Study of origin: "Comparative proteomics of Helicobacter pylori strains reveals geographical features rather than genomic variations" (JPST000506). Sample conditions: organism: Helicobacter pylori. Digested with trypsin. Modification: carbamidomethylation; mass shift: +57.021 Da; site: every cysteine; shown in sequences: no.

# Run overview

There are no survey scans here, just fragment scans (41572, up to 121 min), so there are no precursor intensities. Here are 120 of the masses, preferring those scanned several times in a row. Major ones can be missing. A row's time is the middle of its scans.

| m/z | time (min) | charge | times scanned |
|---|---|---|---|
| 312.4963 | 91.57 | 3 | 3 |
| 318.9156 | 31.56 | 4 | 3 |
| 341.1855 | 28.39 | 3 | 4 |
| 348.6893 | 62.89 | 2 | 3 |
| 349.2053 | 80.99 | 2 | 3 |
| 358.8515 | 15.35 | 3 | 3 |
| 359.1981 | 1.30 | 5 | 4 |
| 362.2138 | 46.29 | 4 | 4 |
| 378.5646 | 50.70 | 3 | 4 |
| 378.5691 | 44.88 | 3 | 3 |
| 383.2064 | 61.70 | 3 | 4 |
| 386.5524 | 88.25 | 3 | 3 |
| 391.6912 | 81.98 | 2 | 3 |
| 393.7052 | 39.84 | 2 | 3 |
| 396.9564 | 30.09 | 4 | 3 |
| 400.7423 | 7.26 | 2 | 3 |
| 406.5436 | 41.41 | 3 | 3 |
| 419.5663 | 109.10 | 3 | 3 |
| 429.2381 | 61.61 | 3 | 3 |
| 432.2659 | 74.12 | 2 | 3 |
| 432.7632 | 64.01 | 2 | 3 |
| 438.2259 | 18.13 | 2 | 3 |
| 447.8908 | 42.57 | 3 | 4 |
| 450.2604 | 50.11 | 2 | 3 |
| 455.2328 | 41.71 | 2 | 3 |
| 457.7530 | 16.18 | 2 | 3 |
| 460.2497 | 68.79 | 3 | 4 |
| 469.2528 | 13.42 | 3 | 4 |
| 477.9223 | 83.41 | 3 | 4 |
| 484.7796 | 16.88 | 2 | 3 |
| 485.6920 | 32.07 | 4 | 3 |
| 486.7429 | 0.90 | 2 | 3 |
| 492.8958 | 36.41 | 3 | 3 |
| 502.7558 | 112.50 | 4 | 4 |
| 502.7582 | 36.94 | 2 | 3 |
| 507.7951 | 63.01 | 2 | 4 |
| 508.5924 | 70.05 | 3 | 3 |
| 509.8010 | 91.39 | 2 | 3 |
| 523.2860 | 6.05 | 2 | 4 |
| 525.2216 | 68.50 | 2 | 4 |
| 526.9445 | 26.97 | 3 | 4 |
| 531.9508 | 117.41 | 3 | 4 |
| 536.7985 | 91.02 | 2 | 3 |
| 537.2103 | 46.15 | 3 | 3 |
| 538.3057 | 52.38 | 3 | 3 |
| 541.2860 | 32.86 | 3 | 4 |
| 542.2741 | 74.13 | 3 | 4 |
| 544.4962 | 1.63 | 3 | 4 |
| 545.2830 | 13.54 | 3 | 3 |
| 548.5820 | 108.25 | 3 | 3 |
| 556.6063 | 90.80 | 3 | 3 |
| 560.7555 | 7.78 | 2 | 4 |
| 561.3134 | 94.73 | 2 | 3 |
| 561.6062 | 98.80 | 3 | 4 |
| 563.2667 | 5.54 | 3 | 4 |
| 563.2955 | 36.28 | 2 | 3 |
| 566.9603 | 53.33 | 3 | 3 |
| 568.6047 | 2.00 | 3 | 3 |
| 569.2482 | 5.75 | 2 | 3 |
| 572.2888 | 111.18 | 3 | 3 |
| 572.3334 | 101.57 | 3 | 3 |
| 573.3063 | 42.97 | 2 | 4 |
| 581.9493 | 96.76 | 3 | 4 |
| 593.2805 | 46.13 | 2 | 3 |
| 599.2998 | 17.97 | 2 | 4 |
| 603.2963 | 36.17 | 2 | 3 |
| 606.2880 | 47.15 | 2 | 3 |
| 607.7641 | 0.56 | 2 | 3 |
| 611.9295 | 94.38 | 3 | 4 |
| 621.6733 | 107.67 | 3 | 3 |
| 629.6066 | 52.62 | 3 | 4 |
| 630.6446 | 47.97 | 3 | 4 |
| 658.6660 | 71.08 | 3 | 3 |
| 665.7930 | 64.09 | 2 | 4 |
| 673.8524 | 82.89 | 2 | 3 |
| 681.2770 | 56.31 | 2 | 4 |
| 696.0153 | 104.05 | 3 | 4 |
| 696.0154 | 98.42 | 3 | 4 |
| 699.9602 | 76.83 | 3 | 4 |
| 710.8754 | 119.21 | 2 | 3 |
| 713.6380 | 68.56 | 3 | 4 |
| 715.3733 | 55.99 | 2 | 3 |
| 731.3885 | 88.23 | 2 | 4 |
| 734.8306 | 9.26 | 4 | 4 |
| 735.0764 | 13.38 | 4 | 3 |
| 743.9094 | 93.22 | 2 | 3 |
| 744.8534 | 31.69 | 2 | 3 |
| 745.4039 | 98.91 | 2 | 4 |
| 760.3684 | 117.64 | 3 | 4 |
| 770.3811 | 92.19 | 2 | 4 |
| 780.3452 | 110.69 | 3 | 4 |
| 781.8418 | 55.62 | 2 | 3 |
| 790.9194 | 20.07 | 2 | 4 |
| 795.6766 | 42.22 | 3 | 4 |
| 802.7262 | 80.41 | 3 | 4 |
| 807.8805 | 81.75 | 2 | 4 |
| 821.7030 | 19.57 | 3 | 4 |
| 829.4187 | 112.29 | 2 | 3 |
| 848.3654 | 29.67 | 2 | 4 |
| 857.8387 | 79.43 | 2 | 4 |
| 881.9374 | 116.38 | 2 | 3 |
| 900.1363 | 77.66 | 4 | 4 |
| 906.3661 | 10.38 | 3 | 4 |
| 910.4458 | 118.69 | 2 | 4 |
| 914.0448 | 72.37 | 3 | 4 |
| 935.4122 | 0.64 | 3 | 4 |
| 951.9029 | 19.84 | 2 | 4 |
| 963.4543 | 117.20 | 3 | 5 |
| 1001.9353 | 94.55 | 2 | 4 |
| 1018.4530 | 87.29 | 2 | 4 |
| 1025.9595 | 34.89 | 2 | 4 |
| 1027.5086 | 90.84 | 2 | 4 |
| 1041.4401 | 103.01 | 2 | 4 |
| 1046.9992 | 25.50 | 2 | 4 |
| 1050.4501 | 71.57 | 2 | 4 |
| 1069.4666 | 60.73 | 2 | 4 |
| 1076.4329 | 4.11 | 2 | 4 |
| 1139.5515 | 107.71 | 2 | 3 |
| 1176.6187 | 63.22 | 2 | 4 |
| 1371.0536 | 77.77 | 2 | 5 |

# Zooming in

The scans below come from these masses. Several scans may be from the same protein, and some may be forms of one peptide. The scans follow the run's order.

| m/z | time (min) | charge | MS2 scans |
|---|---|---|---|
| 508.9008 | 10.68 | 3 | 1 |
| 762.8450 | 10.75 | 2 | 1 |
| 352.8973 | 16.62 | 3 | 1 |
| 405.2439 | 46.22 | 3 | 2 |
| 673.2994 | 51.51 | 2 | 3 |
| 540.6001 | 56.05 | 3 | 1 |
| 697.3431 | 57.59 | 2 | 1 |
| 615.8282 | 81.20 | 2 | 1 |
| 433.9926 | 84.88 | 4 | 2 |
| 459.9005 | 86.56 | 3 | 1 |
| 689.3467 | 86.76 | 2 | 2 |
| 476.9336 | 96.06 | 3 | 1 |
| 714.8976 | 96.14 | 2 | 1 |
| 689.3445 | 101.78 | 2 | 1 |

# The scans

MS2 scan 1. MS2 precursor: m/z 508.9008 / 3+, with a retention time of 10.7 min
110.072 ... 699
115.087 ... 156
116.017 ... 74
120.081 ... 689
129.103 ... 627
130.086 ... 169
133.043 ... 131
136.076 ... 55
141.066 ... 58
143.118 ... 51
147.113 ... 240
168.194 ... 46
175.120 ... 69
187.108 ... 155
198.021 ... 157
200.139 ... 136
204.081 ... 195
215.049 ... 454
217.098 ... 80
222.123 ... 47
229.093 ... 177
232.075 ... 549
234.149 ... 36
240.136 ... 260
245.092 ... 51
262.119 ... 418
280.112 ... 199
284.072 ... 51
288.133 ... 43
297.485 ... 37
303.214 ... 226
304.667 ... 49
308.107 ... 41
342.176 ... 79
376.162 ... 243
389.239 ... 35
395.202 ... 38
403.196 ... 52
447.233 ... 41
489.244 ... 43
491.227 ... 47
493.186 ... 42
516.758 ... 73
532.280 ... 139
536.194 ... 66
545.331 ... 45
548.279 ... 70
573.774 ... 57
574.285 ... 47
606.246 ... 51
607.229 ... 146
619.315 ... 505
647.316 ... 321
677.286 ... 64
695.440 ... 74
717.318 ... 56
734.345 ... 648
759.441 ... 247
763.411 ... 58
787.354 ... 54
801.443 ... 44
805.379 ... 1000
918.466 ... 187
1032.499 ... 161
Ions assigned:
  147.113 y1 +K
  303.214 y2 +R
  532.280 y4 +ND
  619.315 y5 +S
  734.345 y6 +D
  805.379 y7 +A
  403.196 y7(2+)
  918.466 y8 +L
  1032.499 y9 +N
  516.758 y9(2+)
  573.774 y10(2+) +N
  647.316 y11(2+) +F
  232.075 b2 +AC
  493.186 b4 +FN
  607.229 b5 +N
  129.103 y1-H2O
  130.086 y1-NH3
  717.318 y6-NH3
  204.081 a2
  229.093 internal-NN
  262.119 internal-FN
  280.112 internal-CF-CO
  308.107 internal-CF
  342.176 internal-NNL
  376.162 internal-FNN
  489.244 internal-FNNL
  536.194 internal-CFNN
  120.081 immonium F
  133.043 immonium C(cam)
Possible peptides: {"ACFNNLADSNDRK": "99%"}
Source protein: Phosphopentomutase (deoB, A0AAW9KTJ7)

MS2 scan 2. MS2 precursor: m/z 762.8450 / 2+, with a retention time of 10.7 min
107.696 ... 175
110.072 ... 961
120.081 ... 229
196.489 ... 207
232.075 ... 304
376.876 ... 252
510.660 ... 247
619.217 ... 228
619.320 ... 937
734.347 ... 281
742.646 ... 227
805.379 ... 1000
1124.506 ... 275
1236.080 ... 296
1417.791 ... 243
The same neutral mass as scan 1, at another charge and at about the same time. The peaks in common include that scan's b2, y5, y6 and y7.
Ions assigned:
  619.320 y5
  734.347 y6 +D
  805.379 y7 +A
  232.075 b2 +AC
  120.081 immonium F
Possible peptides: {"ACFNNLADSNDRK": "90%"}
Source protein: Phosphopentomutase (deoB, A0AAW9KTJ7)

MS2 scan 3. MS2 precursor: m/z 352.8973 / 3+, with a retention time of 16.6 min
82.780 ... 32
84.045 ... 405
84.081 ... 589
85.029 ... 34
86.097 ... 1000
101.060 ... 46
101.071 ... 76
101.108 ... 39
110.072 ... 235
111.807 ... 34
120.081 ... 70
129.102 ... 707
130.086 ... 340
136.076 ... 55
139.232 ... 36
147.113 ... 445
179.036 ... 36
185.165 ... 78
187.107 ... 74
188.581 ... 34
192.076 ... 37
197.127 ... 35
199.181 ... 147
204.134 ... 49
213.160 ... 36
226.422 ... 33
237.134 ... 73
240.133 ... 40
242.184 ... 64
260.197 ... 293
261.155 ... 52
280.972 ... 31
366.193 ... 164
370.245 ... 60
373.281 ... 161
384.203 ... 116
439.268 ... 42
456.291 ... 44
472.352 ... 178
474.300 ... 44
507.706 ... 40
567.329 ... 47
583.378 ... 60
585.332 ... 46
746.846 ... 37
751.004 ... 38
Ions assigned:
  147.113 y1 +K
  260.197 y2 +L
  373.281 y3 +I
  472.352 y4 +V
  370.245 b3 +KQI
  585.332 b5 +SQ
  129.102 y1-H2O
  130.086 y1-NH3
  242.184 y2-H2O
  583.378 y5-NH3
  240.133 b2-NH3
  439.268 b4-H2O
  567.329 b5-H2O
  101.108 a1
  185.165 internal-VI-CO
  213.160 internal-VI
  84.045 immonium Q-NH3
  84.081 immonium K-NH3
  86.097 immonium L/I
  101.071 immonium Q
Possible peptides: {"KQISQVILK": "99%"}
Source protein: ParA family protein (F7218_06270, A0A1Q2PBS4)

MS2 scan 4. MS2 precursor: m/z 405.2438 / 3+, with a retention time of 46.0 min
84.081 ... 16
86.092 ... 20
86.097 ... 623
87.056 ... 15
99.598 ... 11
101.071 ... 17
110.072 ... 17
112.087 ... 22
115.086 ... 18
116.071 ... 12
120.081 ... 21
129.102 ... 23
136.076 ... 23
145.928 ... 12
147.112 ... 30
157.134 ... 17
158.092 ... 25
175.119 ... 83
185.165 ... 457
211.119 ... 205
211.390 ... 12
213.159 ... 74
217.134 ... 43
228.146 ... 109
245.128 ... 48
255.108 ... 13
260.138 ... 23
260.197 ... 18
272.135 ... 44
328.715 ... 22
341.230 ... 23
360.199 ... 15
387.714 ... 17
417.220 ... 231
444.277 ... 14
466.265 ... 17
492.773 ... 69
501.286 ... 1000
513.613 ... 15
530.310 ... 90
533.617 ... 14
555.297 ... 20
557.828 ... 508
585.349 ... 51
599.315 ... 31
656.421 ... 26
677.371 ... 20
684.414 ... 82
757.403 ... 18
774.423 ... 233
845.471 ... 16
Ions assigned:
  175.119 y1 +R
  360.199 y3 +AN
  417.220 y4 +G
  677.371 y6 +FI
  774.423 y7 +P
  387.714 y7(2+)
  501.286 y9(2+) +AR
  557.828 y10(2+) +I
  213.159 b2 +VI
  684.414 b6
  158.092 y1-NH3
  272.135 y2-NH3
  757.403 y7-NH3
  492.773 y9-NH3(2+)
  185.165 a2
  656.421 a6
  217.134 internal-PF-CO
  228.146 internal-AR
  245.128 internal-PF
  341.230 internal-IAR
  86.097 immonium L/I
  87.056 immonium N
  112.087 immonium R-NH3
  120.081 immonium F
Possible peptides: {"VIARPFIGANR": "99%"}
Source protein: Phosphopentomutase (deoB, A0AAW9KTJ7)

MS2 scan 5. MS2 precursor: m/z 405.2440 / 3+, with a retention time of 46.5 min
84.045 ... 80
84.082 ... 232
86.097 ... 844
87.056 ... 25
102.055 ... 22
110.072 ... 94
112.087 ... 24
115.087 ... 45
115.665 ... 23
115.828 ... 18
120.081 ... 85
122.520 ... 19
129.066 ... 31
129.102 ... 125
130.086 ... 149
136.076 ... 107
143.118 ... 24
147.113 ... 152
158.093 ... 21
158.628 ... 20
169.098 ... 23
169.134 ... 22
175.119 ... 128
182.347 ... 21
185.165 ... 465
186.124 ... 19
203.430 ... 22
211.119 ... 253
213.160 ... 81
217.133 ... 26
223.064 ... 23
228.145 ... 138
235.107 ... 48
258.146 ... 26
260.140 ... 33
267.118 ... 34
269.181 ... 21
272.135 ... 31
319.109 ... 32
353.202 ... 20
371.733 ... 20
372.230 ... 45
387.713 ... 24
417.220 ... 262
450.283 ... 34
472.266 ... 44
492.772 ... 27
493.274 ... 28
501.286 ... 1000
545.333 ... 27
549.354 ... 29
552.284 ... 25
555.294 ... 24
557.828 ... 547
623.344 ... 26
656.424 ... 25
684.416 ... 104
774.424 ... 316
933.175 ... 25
Same precursor as scan 4. The peaks in common include that scan's b2, b6, y1, y4, y7, y7(2+), y9(2+) and y10(2+).
Ions assigned:
  175.119 y1 +R
  417.220 y4 +GAN
  774.424 y7 +PFI
  387.713 y7(2+)
  501.286 y9(2+) +AR
  557.828 y10(2+) +I
  213.160 b2 +VI
  269.181 b5(2+) +ARP
  684.416 b6 +F
  158.093 y1-NH3
  272.135 y2-NH3
  492.772 y9-NH3(2+)
  185.165 a2
  656.424 a6
  129.066 internal-GA
  228.145 internal-AR
  472.266 internal-ARPF
  86.097 immonium L/I
  87.056 immonium N
  112.087 immonium R-NH3
  120.081 immonium F
  493.274 y9-NH3(2+)+i
Possible peptides: {"VIARPFIGANR": "99%"}
Source protein: Phosphopentomutase (deoB, A0AAW9KTJ7)

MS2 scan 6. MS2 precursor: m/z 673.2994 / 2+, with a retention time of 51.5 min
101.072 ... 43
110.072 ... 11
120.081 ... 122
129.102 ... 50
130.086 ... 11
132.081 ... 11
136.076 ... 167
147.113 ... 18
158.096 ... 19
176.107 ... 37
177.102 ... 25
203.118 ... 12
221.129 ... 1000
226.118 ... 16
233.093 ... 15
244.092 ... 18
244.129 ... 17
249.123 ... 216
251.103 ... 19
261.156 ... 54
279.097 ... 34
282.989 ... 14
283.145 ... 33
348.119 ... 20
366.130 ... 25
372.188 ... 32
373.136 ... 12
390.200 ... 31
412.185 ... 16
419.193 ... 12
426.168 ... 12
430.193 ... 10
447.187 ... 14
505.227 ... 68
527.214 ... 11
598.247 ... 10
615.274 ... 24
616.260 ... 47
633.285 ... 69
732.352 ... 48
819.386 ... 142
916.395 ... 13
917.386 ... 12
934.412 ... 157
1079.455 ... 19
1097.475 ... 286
Ions assigned:
  147.113 y1 +K
  261.156 y2 +N
  390.200 y3 +E
  505.227 y4 +D
  633.285 y5 +Q
  732.352 y6 +V
  819.386 y7 +S
  934.412 y8 +D
  1097.475 y9 +Y
  249.123 b2 +TF
  412.185 b3 +Y
  527.214 b4 +D
  129.102 y1-H2O
  130.086 y1-NH3
  244.129 y2-NH3
  372.188 y3-H2O
  615.274 y5-H2O
  616.260 y5-NH3
  916.395 y8-H2O
  917.386 y8-NH3
  1079.455 y9-H2O
  221.129 a2
  244.092 internal-QD
  251.103 internal-YD-CO
  279.097 internal-YD
  348.119 internal-YDS-H2O
  366.130 internal-YDS
  373.136 internal-QDE
  426.168 internal-FYD
  430.193 internal-DSVQ
  101.072 immonium Q
  120.081 immonium F
  136.076 immonium Y
Possible peptides: {"TFYDSVQDENK": "99%"}
Source protein: ParA family protein (F7218_06270, A0A1Q2PBS4)

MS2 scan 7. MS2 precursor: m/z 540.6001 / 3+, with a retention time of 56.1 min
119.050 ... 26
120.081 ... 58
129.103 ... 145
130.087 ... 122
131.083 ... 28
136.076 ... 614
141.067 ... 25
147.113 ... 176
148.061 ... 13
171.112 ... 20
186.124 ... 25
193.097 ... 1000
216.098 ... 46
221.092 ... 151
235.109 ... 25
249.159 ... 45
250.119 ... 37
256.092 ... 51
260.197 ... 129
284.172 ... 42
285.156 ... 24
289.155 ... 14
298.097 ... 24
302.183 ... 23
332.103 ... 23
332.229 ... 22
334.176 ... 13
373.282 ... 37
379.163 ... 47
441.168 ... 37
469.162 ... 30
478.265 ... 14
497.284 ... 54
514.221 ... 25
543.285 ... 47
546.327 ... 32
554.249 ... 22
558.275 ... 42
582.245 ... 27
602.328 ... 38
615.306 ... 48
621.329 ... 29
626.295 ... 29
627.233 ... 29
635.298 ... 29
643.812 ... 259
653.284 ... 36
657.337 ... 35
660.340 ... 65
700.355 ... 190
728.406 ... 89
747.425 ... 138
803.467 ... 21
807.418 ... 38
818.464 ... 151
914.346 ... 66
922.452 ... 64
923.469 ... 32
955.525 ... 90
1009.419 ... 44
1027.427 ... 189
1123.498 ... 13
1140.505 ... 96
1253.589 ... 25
Ions assigned:
  147.113 y1 +K
  260.197 y2 +I
  373.282 y3 +I
  747.425 y7
  818.464 y8 +A
  955.525 y9 +H
  478.265 y9(2+)
  558.275 y10(2+) +C
  615.306 y11(2+) +N
  643.812 y12(2+) +G
  700.355 y13(2+) +L
  221.092 b2 +GY
  334.176 b3 +L
  129.103 y1-H2O
  130.087 y1-NH3
  635.298 y12-NH3(2+)
  193.097 a2
  171.112 internal-LG
  216.098 internal-ASG
  285.156 internal-LGN
  298.097 internal-CH
  332.103 internal-GNC
  469.162 internal-GNCH
  136.076 immonium Y
Possible peptides: {"GYLGNCHASGTEIIK": "99%"}
Source protein: Phosphopentomutase (deoB, A0AAW9KTJ7)

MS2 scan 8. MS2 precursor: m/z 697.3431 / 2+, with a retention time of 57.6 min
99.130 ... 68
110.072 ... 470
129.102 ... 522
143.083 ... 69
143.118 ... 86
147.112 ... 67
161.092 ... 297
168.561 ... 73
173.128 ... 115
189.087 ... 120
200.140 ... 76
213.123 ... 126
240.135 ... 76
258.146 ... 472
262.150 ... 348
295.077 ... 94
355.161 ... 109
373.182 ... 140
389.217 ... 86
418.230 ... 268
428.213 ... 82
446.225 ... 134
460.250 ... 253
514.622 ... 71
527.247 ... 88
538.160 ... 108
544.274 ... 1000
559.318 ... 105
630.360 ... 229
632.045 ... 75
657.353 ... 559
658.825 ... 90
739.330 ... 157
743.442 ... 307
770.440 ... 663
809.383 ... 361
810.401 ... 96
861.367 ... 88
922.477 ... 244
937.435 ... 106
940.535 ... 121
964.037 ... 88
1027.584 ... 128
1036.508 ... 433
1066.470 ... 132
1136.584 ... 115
Ions assigned:
  147.112 y1 +K
  389.217 y3 +NQ
  460.250 y4 +A
  559.318 y5 +V
  630.360 y6 +A
  743.442 y7 +I
  295.077 b2 +M[Oxidation]M[Oxidation]
  538.160 b4 +NE
  129.102 y1-H2O
  258.146 y2-NH3
Possible peptides: {"M[Oxidation]M[Oxidation]NEIIAVANQK": "99%"}
Source protein: ParA family protein (F7218_06270, A0A1Q2PBS4)

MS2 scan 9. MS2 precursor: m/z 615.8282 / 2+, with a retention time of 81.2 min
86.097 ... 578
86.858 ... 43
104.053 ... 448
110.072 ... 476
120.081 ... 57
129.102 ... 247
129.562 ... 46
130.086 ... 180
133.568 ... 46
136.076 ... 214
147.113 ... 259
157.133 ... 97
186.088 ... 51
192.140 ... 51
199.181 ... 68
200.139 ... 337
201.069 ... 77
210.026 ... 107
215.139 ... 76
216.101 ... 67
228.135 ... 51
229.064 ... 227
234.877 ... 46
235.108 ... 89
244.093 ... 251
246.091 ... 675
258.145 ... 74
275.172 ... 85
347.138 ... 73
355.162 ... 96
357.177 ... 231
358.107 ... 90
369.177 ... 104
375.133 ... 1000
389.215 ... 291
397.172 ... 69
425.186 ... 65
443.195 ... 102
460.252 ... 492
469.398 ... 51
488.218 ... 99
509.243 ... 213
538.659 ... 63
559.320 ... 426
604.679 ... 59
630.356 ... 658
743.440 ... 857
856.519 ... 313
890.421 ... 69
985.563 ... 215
Relative to scan 8, this peptide measures about 163.03 Da lighter. The peaks in common include that scan's y1, y3, y4, y5, y6 and y7. Moved by the same mass: scan 8's b4 to 375.133 (b3 here).
Ions assigned:
  147.113 y1 +K
  275.172 y2 +Q
  389.215 y3 +N
  460.252 y4 +A
  559.320 y5 +V
  630.356 y6 +A
  743.440 y7 +I
  856.519 y8 +I
  985.563 y9 +E
  246.091 b2 +MN
  375.133 b3 +E
  488.218 b4 +I
  129.102 y1-H2O
  130.086 y1-NH3
  258.145 y2-NH3
  229.064 b2-NH3
  358.107 b3-NH3
  347.138 a3
  186.088 internal-AN
  244.093 internal-NE
  357.177 internal-NEI
  86.097 immonium L/I
  104.053 immonium M
Possible peptides: {"MNEIIAVANQK": "99%"}
Source protein: ParA family protein (F7218_06270, A0A1Q2PBS4)

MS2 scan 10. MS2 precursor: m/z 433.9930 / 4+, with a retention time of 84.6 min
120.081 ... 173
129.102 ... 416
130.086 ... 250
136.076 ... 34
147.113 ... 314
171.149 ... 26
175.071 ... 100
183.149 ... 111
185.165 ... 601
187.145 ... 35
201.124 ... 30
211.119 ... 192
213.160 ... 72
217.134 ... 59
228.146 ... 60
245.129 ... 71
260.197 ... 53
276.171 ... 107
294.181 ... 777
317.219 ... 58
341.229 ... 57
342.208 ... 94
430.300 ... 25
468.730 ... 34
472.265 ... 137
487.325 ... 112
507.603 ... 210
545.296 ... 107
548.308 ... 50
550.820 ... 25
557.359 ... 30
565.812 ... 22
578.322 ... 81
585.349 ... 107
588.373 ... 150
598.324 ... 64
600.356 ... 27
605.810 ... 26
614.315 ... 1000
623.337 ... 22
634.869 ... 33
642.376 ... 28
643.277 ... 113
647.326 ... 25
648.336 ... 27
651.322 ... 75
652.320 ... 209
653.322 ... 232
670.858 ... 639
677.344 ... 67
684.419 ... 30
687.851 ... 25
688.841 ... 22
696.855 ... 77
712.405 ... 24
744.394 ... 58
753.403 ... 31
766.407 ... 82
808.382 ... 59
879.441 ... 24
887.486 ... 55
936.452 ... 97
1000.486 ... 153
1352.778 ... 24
Relative to scan 5, the neutral mass is about 519.23 Da heavier. Recurring here: scan 5's b2 and b6. Moved by the same mass: scan 5's y4 to 936.452 (y8 here).
Ions assigned:
  147.113 y1 +K
  294.181 y2 +F
  936.452 y8
  468.730 y8(2+)
  507.603 y13(3+)
  545.296 y14(3+) +I
  213.160 b2 +VI
  684.419 b6
  129.102 y1-H2O
  130.086 y1-NH3
  276.171 y2-H2O
  185.165 a2
  578.322 precursor(3+)
  341.229 internal-IAR
  472.265 internal-ARPF
  120.081 immonium F
Possible peptides: {"VIARPFIGANREDFK": "99%"}
Source protein: Phosphopentomutase (deoB, A0AAW9KTJ7)

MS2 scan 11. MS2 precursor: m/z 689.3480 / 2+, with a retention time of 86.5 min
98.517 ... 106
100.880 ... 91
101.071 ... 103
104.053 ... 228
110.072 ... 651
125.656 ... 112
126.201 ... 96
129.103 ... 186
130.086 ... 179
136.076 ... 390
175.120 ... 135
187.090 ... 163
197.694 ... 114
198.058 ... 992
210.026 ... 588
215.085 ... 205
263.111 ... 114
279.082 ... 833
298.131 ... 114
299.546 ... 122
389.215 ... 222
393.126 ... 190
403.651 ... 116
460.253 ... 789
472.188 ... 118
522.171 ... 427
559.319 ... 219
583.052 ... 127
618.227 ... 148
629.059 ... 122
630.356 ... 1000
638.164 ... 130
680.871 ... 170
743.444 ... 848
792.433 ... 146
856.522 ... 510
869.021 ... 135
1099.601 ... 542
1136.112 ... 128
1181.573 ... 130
Against scan 8, this peptide measures about 15.99 Da lighter. Shared peaks include that scan's y3, y4, y5, y6 and y7. Shifted by that mass: that scan's b2 to 279.082, b4 to 522.171.
Ions assigned:
  389.215 y3 +NQK
  460.253 y4 +A
  559.319 y5 +V
  630.356 y6 +A
  743.444 y7 +I
  856.522 y8 +I
  1099.601 y10 +NE
  279.082 b2 +M[Oxidation]M
  393.126 b3 +N
  522.171 b4 +E
  129.103 y1-H2O
  130.086 y1-NH3
  215.085 b2-CH4SO
  618.227 b5-NH3
  101.071 immonium Q
  104.053 immonium M
Possible peptides: {"M[Oxidation]MNEIIAVANQK": "50%", "MM[Oxidation]NEIIAVANQK": "45%"}
Source protein: ParA family protein (F7218_06270, A0A1Q2PBS4)

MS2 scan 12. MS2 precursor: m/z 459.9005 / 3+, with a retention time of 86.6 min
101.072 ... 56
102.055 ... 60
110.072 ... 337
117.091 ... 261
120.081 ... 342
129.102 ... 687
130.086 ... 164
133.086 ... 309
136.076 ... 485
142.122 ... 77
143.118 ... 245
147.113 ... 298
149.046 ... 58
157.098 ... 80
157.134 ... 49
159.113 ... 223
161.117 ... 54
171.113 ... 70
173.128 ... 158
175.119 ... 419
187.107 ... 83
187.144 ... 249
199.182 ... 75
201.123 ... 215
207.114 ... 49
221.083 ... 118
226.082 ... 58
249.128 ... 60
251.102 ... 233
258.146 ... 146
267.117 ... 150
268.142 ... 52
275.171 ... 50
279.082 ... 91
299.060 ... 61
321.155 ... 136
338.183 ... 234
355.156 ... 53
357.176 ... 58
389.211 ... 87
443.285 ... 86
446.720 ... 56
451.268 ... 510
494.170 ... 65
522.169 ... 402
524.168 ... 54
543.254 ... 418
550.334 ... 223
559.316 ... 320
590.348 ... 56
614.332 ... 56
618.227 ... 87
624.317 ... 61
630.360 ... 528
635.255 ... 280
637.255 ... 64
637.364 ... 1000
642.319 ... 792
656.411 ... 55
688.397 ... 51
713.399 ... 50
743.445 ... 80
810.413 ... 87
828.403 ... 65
Compared with scan 8, the neutral mass is about 15.99 Da lighter. Recurring here: scan 8's y1, y3, y5, y6 and y7. Shifted by that mass: scan 8's b2 to 279.082, b4 to 522.169.
Ions assigned:
  147.113 y1 +K
  275.171 y2 +Q
  389.211 y3 +N
  559.316 y5 +VA
  630.360 y6 +A
  743.445 y7 +I
  279.082 b2 +MM[Oxidation]
  522.169 b4 +NE
  635.255 b5 +I
  129.102 y1-H2O
  130.086 y1-NH3
  258.146 y2-NH3
  618.227 b5-NH3
  494.170 a4
  357.176 internal-NEI
  101.072 immonium Q
  102.055 immonium E
Possible peptides: {"MM[Oxidation]NEIIAVANQK": "60%", "M[Oxidation]MNEIIAVANQK": "40%"}
Source protein: ParA family protein (F7218_06270, A0A1Q2PBS4)
Probably mixed in: QREEVVSVLYR/3 at m/z 459.92, with y1 175.119, y2 338.183, y3 451.268, b4 543.254, y4 550.334, y5 637.364, b5 642.319

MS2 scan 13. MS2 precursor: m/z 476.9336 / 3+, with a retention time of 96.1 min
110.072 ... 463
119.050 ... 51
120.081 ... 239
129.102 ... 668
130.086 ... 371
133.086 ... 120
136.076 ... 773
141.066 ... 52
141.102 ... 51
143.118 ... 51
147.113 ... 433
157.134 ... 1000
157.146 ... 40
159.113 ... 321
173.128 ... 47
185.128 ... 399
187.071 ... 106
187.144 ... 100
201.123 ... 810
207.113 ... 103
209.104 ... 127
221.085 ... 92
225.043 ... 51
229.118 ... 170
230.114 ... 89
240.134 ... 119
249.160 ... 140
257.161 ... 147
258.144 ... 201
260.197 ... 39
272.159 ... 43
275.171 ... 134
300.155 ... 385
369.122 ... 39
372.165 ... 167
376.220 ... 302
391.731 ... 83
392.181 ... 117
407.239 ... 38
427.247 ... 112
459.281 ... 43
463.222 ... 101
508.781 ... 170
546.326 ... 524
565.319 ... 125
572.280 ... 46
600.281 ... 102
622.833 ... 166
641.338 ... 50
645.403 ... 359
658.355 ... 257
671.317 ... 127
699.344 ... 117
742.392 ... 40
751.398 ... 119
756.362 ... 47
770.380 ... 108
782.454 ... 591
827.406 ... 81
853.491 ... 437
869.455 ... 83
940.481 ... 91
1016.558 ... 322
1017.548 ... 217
Ions assigned:
  147.113 y1 +K
  275.171 y2 +Q
  376.220 y3 +T
  546.326 y5 +GI
  645.403 y6 +V
  782.454 y7 +H
  391.731 y7(2+)
  853.491 y8 +A
  427.247 y8(2+)
  1016.558 y9 +Y
  508.781 y9(2+)
  565.319 y10(2+) +I
  622.833 y11(2+) +D
  658.355 y12(2+) +A
  185.128 b2 +IA
  300.155 b3 +D
  940.481 b9
  129.102 y1-H2O
  130.086 y1-NH3
  257.161 y2-H2O
  258.144 y2-NH3
  157.134 a2
  272.159 a3
  187.071 internal-AD
  201.123 internal-DI-CO
  209.104 internal-AH
  229.118 internal-DI
  230.114 internal-TQ
  372.165 internal-YAH
  392.181 internal-DIY
  407.239 internal-HVGI
  463.222 internal-ADIY
  110.072 immonium H
  136.076 immonium Y
Possible peptides: {"IADIYAHVGITQK": "99%"}
Source protein: Phosphopentomutase (deoB, A0AAW9KTJ7)

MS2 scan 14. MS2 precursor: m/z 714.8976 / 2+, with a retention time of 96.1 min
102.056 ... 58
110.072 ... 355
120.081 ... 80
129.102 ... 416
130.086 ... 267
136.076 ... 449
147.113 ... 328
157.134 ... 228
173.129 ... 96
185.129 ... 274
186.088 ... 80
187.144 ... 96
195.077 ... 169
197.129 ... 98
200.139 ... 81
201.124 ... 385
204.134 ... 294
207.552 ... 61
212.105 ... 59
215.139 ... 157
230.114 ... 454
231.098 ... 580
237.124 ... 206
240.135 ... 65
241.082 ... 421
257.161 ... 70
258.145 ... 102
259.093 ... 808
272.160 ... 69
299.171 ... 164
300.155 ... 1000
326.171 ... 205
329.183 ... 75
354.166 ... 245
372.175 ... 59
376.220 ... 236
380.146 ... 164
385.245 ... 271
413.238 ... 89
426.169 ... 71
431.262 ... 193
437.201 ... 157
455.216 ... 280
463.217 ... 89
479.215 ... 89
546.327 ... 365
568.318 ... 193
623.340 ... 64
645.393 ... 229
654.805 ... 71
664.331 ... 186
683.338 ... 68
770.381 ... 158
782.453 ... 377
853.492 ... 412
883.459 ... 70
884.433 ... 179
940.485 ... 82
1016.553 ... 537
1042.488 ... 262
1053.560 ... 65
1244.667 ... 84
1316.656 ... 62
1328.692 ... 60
The same neutral mass as scan 13, at another charge and at about the same time. Recurring here: that scan's b9, y1, y3, y5, y6, y7, y8 and y9.
Ions assigned:
  147.113 y1 +K
  376.220 y3 +TQ
  546.327 y5 +GI
  645.393 y6 +V
  782.453 y7 +H
  853.492 y8 +A
  1016.553 y9 +Y
  1244.667 y11 +DI
  185.129 b2 +IA
  300.155 b3 +D
  413.238 b4 +I
  883.459 b8
  940.485 b9 +G
  1053.560 b10 +I
  129.102 y1-H2O
  130.086 y1-NH3
  257.161 y2-H2O
  258.145 y2-NH3
  157.134 a2
  272.160 a3
  385.245 a4
  187.144 internal-IT-CO
  197.129 internal-IT-H2O
  212.105 internal-TQ-H2O
  215.139 internal-IT
  230.114 internal-TQ
  463.217 internal-ADIY
  110.072 immonium H
  136.076 immonium Y
Possible peptides: {"IADIYAHVGITQK": "99%"}
Source protein: Phosphopentomutase (deoB, A0AAW9KTJ7)

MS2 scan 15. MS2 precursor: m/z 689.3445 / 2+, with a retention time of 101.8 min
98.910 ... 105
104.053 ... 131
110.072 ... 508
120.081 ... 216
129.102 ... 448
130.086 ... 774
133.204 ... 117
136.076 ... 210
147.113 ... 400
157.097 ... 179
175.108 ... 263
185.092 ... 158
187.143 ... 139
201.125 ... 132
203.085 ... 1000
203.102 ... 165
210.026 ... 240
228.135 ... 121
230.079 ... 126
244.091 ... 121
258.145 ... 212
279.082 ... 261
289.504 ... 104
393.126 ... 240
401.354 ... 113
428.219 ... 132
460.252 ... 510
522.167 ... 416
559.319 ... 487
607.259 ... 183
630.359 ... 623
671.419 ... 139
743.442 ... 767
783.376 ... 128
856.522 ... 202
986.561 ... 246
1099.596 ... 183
Against scan 8, the neutral mass is about 16.00 Da lighter. The peaks in common include that scan's y1, y4, y5, y6 and y7. Moved by the same mass: scan 8's b2 to 279.082, b4 to 522.167.
Ions assigned:
  147.113 y1 +K
  460.252 y4 +ANQ
  559.319 y5 +V
  630.359 y6 +A
  743.442 y7 +I
  856.522 y8 +I
  1099.596 y10 +NE
  279.082 b2 +M[Oxidation]M
  393.126 b3 +N
  522.167 b4 +E
  129.102 y1-H2O
  130.086 y1-NH3
  258.145 y2-NH3
  244.091 internal-NE
  104.053 immonium M
Possible peptides: {"M[Oxidation]MNEIIAVANQK": "60%", "MM[Oxidation]NEIIAVANQK": "40%"}
Source protein: ParA family protein (F7218_06270, A0A1Q2PBS4)

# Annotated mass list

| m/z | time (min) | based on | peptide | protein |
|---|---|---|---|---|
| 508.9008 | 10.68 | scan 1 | ACFNNLADSNDRK | deoB |
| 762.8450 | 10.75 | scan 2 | ACFNNLADSNDRK | deoB |
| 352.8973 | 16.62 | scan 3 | KQISQVILK | ParA family protein (A0A1Q2PBS4) |
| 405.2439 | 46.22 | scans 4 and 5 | VIARPFIGANR | deoB |
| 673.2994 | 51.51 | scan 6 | TFYDSVQDENK | ParA family protein (A0A1Q2PBS4) |
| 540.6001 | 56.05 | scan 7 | GYLGNCHASGTEIIK | deoB |
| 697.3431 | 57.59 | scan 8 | M[Oxidation]M[Oxidation]NEIIAVANQK | ParA family protein (A0A1Q2PBS4) |
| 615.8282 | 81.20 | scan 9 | MNEIIAVANQK | ParA family protein (A0A1Q2PBS4) |
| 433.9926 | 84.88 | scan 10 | VIARPFIGANREDFK | deoB |
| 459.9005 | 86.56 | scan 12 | MM[Oxidation]NEIIAVANQK (site uncertain) | ParA family protein (A0A1Q2PBS4) |
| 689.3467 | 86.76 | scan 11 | M[Oxidation]MNEIIAVANQK (site uncertain) | ParA family protein (A0A1Q2PBS4) |
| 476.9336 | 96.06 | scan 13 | IADIYAHVGITQK | deoB |
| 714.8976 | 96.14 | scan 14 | IADIYAHVGITQK | deoB |
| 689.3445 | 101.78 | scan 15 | M[Oxidation]MNEIIAVANQK (site uncertain) | ParA family protein (A0A1Q2PBS4) |

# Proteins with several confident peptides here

- Scans 1, 2, 4, 5, 7, 10, 13 and 14: 5 peptides of Phosphopentomutase (deoB, A0AAW9KTJ7). These scans cover residues 38-50, 142-156, 211-225 and 260-272 of its 413 residues.
- Scans 3, 6, 8, 9, 11, 12 and 15: 4 peptides of ParA family protein (F7218_06270, A0A1Q2PBS4). These scans cover residues 1-12, 69-77 and 98-108 of its 265 residues.